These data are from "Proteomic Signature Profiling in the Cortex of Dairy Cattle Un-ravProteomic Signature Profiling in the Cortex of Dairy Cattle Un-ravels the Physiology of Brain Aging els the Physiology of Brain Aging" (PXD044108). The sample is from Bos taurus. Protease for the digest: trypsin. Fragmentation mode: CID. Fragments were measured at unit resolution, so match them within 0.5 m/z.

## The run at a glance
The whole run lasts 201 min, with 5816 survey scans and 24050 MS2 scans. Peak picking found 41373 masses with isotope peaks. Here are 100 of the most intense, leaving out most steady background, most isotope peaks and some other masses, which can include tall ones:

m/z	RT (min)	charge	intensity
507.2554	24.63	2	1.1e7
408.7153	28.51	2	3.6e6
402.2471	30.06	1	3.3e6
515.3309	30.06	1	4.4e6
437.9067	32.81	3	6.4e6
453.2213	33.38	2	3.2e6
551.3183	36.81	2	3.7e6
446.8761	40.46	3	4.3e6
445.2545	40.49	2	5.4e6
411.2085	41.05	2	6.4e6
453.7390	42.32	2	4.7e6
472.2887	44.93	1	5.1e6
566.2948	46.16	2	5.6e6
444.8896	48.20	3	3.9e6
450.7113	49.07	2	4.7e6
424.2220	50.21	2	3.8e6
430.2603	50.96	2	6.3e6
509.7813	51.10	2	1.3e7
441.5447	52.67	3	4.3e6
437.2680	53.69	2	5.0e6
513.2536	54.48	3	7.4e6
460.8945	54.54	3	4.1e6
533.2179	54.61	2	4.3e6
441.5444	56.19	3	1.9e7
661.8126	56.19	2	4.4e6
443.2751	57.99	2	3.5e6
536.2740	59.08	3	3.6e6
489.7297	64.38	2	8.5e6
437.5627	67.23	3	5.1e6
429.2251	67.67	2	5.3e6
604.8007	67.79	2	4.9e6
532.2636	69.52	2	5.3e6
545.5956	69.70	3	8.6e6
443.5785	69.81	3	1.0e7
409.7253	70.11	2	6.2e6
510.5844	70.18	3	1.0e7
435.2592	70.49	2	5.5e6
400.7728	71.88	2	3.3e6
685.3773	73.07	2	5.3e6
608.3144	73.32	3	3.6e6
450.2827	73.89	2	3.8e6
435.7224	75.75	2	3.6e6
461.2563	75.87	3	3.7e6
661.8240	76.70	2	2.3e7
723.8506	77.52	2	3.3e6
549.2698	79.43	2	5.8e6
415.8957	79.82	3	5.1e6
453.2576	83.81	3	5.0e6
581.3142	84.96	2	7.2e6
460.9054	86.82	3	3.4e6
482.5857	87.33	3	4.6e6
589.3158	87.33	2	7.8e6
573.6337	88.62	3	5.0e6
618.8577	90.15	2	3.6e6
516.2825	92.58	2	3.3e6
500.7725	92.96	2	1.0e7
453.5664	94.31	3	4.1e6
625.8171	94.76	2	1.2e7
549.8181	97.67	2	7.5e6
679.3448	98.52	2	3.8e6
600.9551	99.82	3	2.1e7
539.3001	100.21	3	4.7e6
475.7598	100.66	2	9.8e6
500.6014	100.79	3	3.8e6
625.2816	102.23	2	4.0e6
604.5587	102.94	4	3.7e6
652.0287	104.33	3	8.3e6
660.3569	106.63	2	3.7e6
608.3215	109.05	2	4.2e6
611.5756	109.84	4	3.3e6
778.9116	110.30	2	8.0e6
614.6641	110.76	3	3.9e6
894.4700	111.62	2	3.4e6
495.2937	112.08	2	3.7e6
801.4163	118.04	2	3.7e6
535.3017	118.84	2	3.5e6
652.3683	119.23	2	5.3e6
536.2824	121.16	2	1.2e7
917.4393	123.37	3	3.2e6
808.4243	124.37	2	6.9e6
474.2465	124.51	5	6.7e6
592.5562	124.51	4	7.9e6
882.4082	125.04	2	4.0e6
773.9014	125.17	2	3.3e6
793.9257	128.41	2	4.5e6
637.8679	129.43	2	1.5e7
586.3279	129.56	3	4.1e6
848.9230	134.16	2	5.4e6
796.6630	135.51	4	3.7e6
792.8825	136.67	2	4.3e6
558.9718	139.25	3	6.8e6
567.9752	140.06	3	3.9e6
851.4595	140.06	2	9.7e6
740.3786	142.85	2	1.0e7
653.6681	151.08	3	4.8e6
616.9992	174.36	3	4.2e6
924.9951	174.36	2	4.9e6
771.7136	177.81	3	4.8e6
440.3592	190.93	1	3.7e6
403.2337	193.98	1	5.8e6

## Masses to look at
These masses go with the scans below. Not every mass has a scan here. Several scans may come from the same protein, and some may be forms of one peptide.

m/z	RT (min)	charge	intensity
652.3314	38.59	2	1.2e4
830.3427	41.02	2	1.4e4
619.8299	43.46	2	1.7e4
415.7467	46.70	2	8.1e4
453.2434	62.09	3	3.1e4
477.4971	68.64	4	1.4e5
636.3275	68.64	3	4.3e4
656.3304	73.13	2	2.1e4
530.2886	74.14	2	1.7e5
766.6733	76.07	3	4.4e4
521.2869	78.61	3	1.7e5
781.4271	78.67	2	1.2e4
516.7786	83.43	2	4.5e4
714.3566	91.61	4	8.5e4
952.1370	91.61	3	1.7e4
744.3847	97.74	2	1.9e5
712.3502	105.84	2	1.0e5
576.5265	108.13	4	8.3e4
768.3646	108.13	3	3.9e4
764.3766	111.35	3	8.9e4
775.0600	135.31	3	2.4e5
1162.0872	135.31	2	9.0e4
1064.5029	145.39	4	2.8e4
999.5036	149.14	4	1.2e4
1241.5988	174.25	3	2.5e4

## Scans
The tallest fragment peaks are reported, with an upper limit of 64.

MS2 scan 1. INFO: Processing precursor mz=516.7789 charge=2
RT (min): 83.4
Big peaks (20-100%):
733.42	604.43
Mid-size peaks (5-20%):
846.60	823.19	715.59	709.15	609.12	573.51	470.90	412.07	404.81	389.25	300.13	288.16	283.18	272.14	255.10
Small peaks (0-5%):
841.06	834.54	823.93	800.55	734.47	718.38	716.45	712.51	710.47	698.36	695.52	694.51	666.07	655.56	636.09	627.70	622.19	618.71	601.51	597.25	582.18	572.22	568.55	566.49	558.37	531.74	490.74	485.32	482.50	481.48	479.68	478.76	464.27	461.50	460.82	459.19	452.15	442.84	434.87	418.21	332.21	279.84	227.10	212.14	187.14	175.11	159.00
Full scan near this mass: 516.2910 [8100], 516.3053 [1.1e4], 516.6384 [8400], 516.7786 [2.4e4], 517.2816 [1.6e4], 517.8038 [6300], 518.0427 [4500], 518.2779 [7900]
ID: WLESQTLR - very high
Ions assigned: y1 = 175.11; y2 = 288.16; y3 = 389.25; y5 = 604.43; y6 = 733.42; y7 = 846.60; b2 = 300.13; b2-NH3 = 283.18; a2 = 272.14; y6 M+1 = 734.47

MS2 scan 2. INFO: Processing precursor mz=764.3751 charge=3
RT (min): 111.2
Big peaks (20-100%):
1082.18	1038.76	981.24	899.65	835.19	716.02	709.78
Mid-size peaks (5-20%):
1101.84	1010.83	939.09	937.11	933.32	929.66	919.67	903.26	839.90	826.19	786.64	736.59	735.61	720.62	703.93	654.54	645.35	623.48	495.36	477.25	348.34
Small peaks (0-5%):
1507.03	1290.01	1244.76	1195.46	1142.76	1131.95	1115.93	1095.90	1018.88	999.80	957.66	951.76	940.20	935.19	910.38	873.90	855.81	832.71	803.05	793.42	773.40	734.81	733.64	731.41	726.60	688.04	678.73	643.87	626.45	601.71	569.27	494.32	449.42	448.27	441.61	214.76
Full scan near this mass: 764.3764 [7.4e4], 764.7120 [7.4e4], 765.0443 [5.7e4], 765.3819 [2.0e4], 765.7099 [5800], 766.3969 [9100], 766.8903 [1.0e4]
ID: AGSDYEYSEGTLVFKPGETLK - very high
Ions assigned: y8 = 919.67; y9 = 1018.88; y10 = 1131.95; y12 = 1290.01; y12^2+ = 645.35; y13^2+ = 709.78; y15^2+ = 835.19; y16^2+ = 899.65; y17^2+ = 981.24; y18^2+ = 1038.76; y19^2+ = 1082.18; b5 = 494.32; b6 = 623.48; b7 = 786.64; y6-H2O = 626.45; y15-H2O^2+ = 826.19

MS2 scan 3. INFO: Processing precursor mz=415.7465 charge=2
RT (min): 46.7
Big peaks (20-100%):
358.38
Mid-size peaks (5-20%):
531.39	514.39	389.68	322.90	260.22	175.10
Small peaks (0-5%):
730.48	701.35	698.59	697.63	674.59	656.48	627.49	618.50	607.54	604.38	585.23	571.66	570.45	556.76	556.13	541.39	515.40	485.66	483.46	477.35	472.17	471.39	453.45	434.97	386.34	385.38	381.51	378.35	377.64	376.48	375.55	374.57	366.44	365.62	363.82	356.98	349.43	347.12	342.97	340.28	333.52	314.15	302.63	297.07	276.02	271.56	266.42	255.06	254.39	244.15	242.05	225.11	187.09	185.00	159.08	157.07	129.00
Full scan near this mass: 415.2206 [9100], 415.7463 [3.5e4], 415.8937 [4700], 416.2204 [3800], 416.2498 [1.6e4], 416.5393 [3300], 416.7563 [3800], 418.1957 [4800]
ID: not identified

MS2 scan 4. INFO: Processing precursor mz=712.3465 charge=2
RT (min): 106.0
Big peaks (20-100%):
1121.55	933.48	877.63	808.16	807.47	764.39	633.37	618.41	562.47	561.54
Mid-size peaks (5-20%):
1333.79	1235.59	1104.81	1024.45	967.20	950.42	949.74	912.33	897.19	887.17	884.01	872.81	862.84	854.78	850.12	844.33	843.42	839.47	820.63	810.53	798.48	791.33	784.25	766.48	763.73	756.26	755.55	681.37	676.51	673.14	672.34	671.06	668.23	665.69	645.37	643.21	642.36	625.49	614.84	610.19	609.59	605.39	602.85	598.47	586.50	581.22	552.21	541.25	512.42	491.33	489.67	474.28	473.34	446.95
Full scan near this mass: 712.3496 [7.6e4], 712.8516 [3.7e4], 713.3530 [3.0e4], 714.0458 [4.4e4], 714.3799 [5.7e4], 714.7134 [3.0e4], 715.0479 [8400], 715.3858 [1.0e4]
ID: TSNPFLMAAQESK - high
Ions assigned: y4 = 491.33; y6 = 633.37; y7 = 764.39; y8 = 877.63; y9 = 1024.45; y10 = 1121.55; y10^2+ = 561.54; y11 = 1235.59; y11^2+ = 618.41; b7 = 791.33; b9 = 933.48; y4-H2O = 473.34; y4-NH3 = 474.28; b6-H2O = 642.36

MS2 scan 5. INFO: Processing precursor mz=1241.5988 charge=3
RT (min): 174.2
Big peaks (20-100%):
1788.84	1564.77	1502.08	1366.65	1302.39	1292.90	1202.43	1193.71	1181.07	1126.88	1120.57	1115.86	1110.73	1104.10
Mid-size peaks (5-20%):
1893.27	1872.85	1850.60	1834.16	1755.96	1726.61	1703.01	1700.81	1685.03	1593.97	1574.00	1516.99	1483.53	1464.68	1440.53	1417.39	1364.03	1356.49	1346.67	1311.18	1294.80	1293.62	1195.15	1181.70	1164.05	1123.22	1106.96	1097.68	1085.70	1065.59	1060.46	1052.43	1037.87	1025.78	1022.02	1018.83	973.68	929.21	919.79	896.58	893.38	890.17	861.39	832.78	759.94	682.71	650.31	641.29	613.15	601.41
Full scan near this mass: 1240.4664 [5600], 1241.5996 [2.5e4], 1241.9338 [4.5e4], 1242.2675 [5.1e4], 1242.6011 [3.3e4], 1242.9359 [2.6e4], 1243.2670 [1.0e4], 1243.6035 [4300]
ID: ESGMNEEITEPEGISVAVQETEAPYISIAC[Carbamidomethyl]DLIK - high
Ions assigned: y7 = 832.78; y8 = 919.79; y11 = 1292.90; y12 = 1364.03; y12^2+ = 682.71; y14 = 1593.97; y20^2+ = 1104.10; y24^2+ = 1302.39; y25^2+ = 1366.65; y26^2+ = 1417.39; b10 = 1120.57; b12 = 1346.67; b14 = 1516.99; b16 = 1703.01; b18 = 1872.85; b20^2+ = 1065.59; b33^2+ = 1788.84; y16-NH3 = 1834.16; y24-H2O^2+ = 1293.62; b9-H2O = 973.68; b16-H2O = 1685.03; b17-H2O = 1755.96

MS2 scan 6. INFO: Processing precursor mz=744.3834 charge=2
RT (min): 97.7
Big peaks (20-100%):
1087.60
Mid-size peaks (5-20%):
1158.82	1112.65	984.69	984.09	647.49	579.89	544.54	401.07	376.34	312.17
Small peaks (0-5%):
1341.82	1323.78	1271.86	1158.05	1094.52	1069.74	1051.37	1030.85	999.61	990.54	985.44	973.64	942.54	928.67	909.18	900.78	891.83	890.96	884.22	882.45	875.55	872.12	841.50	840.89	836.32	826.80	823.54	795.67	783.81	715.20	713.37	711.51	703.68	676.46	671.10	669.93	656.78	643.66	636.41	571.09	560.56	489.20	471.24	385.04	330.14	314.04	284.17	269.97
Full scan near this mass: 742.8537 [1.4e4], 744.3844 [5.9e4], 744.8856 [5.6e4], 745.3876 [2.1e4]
ID: DTLAPDEVSALTQK - very high
Ions assigned: y3 = 376.34; y6 = 647.49; y8 = 875.55; y10 = 1087.60; y10^2+ = 544.54; y11 = 1158.82; y11^2+ = 579.89; y12^2+ = 636.41; b3 = 330.14; b8 = 841.50; b11 = 1112.65; y10-H2O = 1069.74; b3-H2O = 312.17

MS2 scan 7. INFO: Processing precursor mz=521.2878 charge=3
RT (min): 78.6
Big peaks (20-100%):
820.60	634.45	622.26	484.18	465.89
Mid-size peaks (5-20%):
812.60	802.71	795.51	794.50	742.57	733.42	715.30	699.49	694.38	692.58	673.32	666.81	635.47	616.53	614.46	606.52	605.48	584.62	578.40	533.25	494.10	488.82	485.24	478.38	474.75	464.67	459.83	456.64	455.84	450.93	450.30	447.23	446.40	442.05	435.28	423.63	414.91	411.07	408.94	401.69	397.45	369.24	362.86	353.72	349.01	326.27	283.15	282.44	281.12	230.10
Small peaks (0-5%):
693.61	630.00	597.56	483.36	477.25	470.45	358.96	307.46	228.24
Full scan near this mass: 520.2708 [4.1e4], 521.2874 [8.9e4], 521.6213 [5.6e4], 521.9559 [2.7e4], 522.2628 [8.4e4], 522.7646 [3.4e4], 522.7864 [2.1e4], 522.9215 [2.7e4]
ID: TKEGVVQSVTSVAEK - very high
Ions assigned: y4 = 446.40; y5 = 533.25; y6 = 634.45; y7 = 733.42; y8 = 820.60; y9^2+ = 474.75; y13^2+ = 666.81; b2 = 230.10; b6 = 614.46; b7 = 742.57; b9-H2O^2+ = 455.84; y6 M+1 = 635.47

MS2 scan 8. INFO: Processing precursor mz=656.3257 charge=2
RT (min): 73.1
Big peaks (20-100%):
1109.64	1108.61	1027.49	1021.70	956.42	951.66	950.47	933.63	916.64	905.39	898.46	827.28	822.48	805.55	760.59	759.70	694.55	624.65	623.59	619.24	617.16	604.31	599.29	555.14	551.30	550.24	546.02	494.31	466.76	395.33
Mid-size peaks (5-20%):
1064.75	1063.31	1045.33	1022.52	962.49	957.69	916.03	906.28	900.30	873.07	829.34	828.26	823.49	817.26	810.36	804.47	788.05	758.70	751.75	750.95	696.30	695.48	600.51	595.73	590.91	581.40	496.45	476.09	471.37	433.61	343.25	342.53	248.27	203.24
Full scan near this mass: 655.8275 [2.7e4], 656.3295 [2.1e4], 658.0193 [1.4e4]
ID: MASAQQAEVFTK with an M+1 precursor - very high
Ions assigned: y2 = 248.27; y3 = 395.33; y4 = 494.31; y5 = 623.59; y6 = 694.55; y7 = 822.48; y8 = 950.47; y8^2+ = 476.09; y9 = 1021.70; y10 = 1108.61; y10^2+ = 555.14; b2 = 203.24; b8 = 817.26; b9 = 916.64; y7-H2O = 804.47; b4-H2O = 343.25; b5-H2O = 471.37; b6-H2O = 599.29; b9-H2O = 898.46; y6 M+1 = 695.48; y7 M+1 = 823.49; y8 M+1 = 951.66; y9 M+1 = 1022.52; y10 M+1 = 1109.64

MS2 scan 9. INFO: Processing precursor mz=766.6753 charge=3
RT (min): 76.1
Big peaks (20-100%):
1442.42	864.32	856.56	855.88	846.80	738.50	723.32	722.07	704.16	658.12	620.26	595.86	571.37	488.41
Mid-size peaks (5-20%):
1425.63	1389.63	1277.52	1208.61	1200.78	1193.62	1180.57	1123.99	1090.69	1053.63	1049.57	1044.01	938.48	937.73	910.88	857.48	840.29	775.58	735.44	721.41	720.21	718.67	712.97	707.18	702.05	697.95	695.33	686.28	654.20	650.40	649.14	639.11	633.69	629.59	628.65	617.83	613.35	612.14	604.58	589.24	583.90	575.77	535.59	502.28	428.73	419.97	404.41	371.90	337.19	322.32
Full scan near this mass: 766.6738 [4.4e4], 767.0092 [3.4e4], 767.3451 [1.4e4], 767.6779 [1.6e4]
ID: EKDSESSNDDTSFPSTPEAVR - high
Ions assigned: y5 = 571.37; y8 = 856.56; y9^2+ = 502.28; y10 = 1090.69; y12^2+ = 654.20; y16^2+ = 855.88; b5 = 589.24; b11 = 1208.61; b13 = 1442.42; b13^2+ = 722.07; b16^2+ = 864.32; y17-H2O^2+ = 910.88; b12-H2O = 1277.52; b13-H2O^2+ = 712.97; b20-H2O^2+ = 1053.63; y8 M+1 = 857.48

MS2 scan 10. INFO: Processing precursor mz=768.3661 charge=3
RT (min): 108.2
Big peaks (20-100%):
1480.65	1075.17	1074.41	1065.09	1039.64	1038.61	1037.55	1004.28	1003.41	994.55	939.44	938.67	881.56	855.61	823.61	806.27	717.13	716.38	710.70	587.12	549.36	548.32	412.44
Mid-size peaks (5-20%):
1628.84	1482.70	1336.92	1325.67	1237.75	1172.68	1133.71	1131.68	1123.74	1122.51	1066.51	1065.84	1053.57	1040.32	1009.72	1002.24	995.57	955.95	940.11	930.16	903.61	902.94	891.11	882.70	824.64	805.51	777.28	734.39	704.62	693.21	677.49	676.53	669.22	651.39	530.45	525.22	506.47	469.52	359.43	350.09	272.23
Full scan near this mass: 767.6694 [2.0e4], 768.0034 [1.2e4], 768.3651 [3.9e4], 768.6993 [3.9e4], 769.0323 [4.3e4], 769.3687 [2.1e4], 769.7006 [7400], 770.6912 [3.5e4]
ID: GVAAEASMREEYADFKPFER - very high
Ions assigned: y4 = 548.32; y5 = 676.53; y6 = 823.61; y6^2+ = 412.44; y8 = 1009.72; y9 = 1172.68; y9^2+ = 587.12; y10^2+ = 651.39; y14^2+ = 902.94; y16^2+ = 1003.41; y16^3+ = 669.22; y18^2+ = 1074.41; b8^2+ = 359.43; b11 = 1131.68; b14 = 1480.65; y4-H2O = 530.45; b9-H2O = 855.61; b19^3+ or y18-H2O^3+ = 710.70; y7 or y15^2+ = 938.67; b19^2+ or y18-H2O^2+ = 1065.09; y4 M+1 = 549.36; y6 M+1 = 824.64

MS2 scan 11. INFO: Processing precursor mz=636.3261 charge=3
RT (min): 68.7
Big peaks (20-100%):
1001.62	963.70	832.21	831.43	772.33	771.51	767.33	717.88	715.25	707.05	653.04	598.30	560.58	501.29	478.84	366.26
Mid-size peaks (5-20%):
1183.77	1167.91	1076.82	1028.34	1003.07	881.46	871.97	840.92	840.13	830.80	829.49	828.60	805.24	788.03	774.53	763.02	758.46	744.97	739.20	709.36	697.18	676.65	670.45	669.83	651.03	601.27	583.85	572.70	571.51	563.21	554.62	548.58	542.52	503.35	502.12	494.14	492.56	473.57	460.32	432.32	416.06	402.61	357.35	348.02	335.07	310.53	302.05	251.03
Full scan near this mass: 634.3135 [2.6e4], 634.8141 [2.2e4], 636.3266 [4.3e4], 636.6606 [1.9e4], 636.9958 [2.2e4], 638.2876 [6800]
ID: DLHIQSHISETRDEVK - very high
Ions assigned: y8 = 963.70; y9 = 1076.82; y11^2+ = 651.03; y12^2+ = 715.25; y13^2+ = 771.51; y14^2+ = 840.13; y14^3+ = 560.58; y15^3+ = 598.30; b3 = 366.26; b12^2+ = 709.36; b13^2+ = 767.33; y3-H2O = 357.35; b15-H2O^2+ = 871.97; b7 or b14^2+ = 831.43

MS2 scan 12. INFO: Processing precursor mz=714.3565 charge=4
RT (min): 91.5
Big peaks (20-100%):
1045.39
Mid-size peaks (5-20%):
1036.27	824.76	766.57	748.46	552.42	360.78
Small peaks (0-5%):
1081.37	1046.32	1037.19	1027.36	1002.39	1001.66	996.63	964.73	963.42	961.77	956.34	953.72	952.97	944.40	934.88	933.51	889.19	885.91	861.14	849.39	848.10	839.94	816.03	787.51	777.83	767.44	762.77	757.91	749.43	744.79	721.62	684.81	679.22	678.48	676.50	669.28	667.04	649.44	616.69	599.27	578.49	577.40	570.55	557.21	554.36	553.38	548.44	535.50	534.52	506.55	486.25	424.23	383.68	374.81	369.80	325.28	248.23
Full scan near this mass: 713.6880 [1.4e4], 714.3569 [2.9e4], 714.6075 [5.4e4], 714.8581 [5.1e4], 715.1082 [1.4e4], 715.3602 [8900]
ID: EALKQPVPSQEDEAAKAEEQVAEETK - very high
Ions assigned: y5 = 577.40; y15^2+ = 824.76; y16^2+ = 889.19; y19^2+ = 1045.39; b7 = 766.57; b7^2+ = 383.68; y19-H2O^2+ = 1036.27; b5-H2O = 552.42; b6-H2O = 649.44; b7-H2O = 748.46; b5-H2O M+1 = 553.38; y5 M+1 = 578.49; b7 M+1 = 767.44

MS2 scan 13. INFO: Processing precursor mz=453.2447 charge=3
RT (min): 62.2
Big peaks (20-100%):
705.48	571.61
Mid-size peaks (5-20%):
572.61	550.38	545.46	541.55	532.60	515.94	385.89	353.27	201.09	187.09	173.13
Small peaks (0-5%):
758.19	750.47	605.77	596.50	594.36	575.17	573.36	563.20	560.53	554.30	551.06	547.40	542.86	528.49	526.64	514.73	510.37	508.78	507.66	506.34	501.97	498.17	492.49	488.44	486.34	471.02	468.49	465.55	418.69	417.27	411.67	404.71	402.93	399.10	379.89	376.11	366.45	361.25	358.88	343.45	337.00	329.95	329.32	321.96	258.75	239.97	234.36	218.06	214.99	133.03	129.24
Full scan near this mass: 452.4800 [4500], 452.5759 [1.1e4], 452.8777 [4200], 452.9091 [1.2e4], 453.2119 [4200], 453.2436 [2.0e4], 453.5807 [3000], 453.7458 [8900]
ID: TDILAYMKQFK - high
Ions assigned: y4 = 550.38; y9^2+ = 571.61

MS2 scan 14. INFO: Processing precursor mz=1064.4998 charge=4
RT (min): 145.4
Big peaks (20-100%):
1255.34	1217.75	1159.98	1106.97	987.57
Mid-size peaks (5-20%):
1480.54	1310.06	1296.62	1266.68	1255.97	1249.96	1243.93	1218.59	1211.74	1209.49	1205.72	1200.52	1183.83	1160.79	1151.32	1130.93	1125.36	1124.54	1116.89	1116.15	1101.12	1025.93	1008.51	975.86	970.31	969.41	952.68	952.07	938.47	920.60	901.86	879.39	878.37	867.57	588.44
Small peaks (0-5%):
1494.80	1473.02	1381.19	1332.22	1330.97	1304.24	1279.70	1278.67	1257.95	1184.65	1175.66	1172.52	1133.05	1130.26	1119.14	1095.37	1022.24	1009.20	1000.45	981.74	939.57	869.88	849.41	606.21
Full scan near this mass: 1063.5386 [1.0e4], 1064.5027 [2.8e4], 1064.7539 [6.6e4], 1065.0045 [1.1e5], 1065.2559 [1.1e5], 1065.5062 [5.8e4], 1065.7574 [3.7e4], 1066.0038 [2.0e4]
ID: GGSGAYITC[Carbamidomethyl]APFNPTTENVSTNIFPLLEDHTSENKTDEK - high
Ions assigned: y16^2+ = 952.07; y19^2+ = 1116.15; y20^2+ = 1159.98; y21^2+ = 1209.49; y26^3+ = 987.57; y31^3+ = 1183.83; b7 = 606.21; b10 = 938.47; b13 = 1296.62; b15 = 1494.80; b19^2+ = 969.41; b9-H2O = 849.41; y29^3+ or y19-H2O^2+ = 1106.97; b35^3+ or y33^3+ = 1255.34; b10 M+1 = 939.57

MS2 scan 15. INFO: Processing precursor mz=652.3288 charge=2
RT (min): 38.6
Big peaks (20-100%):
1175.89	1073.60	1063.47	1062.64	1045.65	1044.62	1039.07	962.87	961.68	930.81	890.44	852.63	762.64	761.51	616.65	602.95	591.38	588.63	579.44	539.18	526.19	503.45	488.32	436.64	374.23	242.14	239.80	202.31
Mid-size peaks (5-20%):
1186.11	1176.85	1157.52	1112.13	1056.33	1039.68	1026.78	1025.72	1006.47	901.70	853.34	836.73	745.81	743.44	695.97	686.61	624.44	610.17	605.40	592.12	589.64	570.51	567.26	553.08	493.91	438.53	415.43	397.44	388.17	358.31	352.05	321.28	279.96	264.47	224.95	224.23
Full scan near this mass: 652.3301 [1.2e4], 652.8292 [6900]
ID: KLTAEEEEAQR - very high
Ions assigned: y3 = 374.23; y4 = 503.45; y6 = 761.51; y7 = 890.44; y8 = 961.68; y9 = 1062.64; y10 = 1175.89; y10^2+ = 588.63; b2 = 242.14; y6-H2O = 743.44; b2-H2O = 224.23; b4-NH3 = 397.44; y8 M+1 = 962.87; y10 M+1 = 1176.85

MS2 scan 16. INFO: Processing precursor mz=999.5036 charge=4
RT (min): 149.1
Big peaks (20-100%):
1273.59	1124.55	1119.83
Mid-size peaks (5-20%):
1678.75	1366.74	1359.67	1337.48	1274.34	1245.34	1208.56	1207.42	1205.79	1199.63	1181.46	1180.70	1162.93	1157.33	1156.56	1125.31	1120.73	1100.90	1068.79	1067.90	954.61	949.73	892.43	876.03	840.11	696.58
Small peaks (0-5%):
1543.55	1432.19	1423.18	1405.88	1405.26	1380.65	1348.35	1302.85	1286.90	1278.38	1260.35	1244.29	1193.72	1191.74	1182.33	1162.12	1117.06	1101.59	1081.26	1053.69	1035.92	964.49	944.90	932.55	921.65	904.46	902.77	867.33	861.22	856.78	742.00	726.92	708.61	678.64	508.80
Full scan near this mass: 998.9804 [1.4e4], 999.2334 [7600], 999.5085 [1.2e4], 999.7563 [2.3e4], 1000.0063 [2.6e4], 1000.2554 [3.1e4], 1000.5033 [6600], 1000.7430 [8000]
ID: KNPSGLVPVLETSQGQLIC[Carbamidomethyl]ESAITC[Carbamidomethyl]EYLDEAYPGKK - high
Ions assigned: y20^2+ = 1180.70; y22^2+ = 1273.59; y23^2+ = 1337.48; y24^2+ = 1380.65; y29^3+ = 1100.90; b7 = 696.58; b9 = 892.43; b21^2+ = 1119.83; y18^2+ or b20-NH3^2+ = 1067.90

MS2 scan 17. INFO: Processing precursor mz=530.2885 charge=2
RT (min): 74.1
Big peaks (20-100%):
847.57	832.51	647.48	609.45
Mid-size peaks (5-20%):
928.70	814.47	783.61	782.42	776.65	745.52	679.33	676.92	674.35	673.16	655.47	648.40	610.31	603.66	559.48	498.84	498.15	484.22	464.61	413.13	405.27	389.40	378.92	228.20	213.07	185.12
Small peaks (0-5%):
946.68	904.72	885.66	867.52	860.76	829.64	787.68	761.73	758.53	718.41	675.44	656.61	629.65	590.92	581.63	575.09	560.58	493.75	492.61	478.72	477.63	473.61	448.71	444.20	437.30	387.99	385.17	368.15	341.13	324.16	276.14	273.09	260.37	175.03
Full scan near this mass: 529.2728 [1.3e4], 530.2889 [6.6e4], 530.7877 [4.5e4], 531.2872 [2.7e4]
ID: LVAELEETR - very high
Ions assigned: y2 = 276.14; y3 = 405.27; y5 = 647.48; y6 = 776.65; y7 = 847.57; y8 = 946.68; b2 = 213.07; b4 = 413.13; b6 = 655.47; b8 = 885.66; y6-H2O = 758.53; b8-H2O = 867.52; a2 = 185.12; y5 M+1 = 648.40; b6 M+1 = 656.61

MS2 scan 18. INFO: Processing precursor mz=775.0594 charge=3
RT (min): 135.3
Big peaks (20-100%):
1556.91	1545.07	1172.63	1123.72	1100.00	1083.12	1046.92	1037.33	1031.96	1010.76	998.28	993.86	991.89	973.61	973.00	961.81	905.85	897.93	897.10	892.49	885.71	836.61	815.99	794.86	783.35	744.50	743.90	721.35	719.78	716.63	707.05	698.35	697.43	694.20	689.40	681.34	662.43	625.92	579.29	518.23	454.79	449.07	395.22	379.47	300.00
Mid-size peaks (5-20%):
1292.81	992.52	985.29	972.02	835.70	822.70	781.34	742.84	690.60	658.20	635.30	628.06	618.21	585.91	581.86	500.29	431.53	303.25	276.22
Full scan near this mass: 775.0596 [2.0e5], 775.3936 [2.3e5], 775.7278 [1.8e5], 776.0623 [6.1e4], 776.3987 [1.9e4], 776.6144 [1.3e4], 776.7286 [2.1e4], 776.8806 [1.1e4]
ID: LSFTSVGSLTTGYTQSSQVFGR - high
Ions assigned: y3 = 379.47; y8^2+ = 454.79; y10 = 1172.63; y13^2+ = 716.63; b4 = 449.07; b6 = 635.30; b9 = 892.49; b13^2+ = 658.20; b16^2+ = 815.99; b19^2+ = 973.00; b20^2+ = 1046.92; y9-NH3 = 992.52; y17-H2O^2+ = 885.71; b5-H2O = 518.23

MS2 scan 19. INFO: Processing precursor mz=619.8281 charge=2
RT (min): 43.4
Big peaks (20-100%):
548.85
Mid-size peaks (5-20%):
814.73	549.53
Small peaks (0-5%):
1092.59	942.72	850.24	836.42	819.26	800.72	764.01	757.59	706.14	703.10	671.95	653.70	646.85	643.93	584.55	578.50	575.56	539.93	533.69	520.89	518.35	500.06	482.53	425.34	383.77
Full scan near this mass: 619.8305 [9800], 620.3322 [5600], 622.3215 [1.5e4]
ID: AAPGGAGPAAGGSVAK - very high
Ions assigned: y6 = 518.35; y9 = 757.59; y10 = 814.73; y14^2+ = 548.85; y14-H2O^2+ = 539.93

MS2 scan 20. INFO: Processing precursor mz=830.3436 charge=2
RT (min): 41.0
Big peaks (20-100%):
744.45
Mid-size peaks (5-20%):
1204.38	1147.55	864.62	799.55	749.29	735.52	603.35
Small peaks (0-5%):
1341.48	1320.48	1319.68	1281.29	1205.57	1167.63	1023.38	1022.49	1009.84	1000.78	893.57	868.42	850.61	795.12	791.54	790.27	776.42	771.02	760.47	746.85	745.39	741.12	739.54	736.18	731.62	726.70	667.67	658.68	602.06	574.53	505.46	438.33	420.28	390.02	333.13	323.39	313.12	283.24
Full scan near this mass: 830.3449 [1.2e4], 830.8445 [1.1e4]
ID: ATPADGPGEDEDDGASR - very high
Ions assigned: y5 = 505.46; y7 = 749.29; y8 = 864.62; y11 = 1147.55; y12 = 1204.38; y13 = 1319.68; y15^2+ = 744.45; y16^2+ = 795.12; b8 = 667.67; y6-NH3 = 603.35; y7-H2O = 731.62; y15-H2O^2+ = 735.52; b5-H2O = 438.33; y12 M+1 = 1205.57; y13 M+1 = 1320.48

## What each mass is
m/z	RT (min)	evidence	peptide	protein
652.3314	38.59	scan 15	KLTAEEEEAQR	SLC8A2
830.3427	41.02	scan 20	ATPADGPGEDEDDGASR	SLC8A2
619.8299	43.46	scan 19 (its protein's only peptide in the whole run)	AAPGGAGPAAGGSVAK	AMER2 (rests on one peptide)
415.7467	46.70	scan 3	no label	-
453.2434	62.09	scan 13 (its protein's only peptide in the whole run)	TDILAYMKQFK	GPX5 (rests on one peptide)
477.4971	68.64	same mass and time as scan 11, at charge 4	DLHIQSHISETRDEVK	GDA
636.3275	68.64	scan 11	DLHIQSHISETRDEVK	GDA
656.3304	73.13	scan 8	MASAQQAEVFTK with an M+1 precursor	CCDC136
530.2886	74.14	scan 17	LVAELEETR	CCDC136
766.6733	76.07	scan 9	EKDSESSNDDTSFPSTPEAVR	RTN4
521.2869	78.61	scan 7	TKEGVVQSVTSVAEK	SNCG
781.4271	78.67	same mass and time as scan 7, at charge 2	TKEGVVQSVTSVAEK	SNCG
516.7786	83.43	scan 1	WLESQTLR	CCDC136
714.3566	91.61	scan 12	EALKQPVPSQEDEAAKAEEQVAEETK	SNCG
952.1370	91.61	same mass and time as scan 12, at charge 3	EALKQPVPSQEDEAAKAEEQVAEETK	SNCG
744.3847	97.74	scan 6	DTLAPDEVSALTQK	RTN4
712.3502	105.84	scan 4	TSNPFLMAAQESK	RTN4
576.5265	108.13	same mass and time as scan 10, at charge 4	GVAAEASMREEYADFKPFER	RTN4
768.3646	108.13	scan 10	GVAAEASMREEYADFKPFER	RTN4
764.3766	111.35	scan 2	AGSDYEYSEGTLVFKPGETLK	SLC8A2
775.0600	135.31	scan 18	LSFTSVGSLTTGYTQSSQVFGR	NEFL
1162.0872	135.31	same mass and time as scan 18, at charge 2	LSFTSVGSLTTGYTQSSQVFGR	NEFL
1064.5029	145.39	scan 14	GGSGAYITC[Carbamidomethyl]APFNPTTENVSTNIFPLLEDHTSENKTDEK	RTN4
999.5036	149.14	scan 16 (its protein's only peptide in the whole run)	KNPSGLVPVLETSQGQLIC[Carbamidomethyl]ESAITC[Carbamidomethyl]EYLDEAYPGKK	Glutathione-dependent dehydroascorbate reductase (E1BJ08) (rests on one peptide)
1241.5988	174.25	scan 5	ESGMNEEITEPEGISVAVQETEAPYISIAC[Carbamidomethyl]DLIK	RTN4

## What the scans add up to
- Scans 1, 8 and 17: 3 peptides of Coiled-coil domain containing 136 (CCDC136, A0AAA9RXV9). These scans cover residues 118-126, 148-159 and 319-326 of its 1222 residues.
- Scans 2, 15 and 20: 3 peptides of Sodium/calcium exchanger 1 (SLC8A2, E1B7D0). These scans cover residues 380-396, 441-461 and 635-645 of its 922 residues.
- Scans 4, 5, 6, 9, 10 and 14: 6 peptides of Reticulon (RTN4, F1N405). These scans cover residues 381-400, 444-503, 522-534, 679-712 and 822-835 of its 1230 residues.
- Scans 7 and 12: 2 peptides of Gamma-synuclein (SNCG, Q9NZ50). These scans cover residues 44-58 and 98-123 of its 127 residues.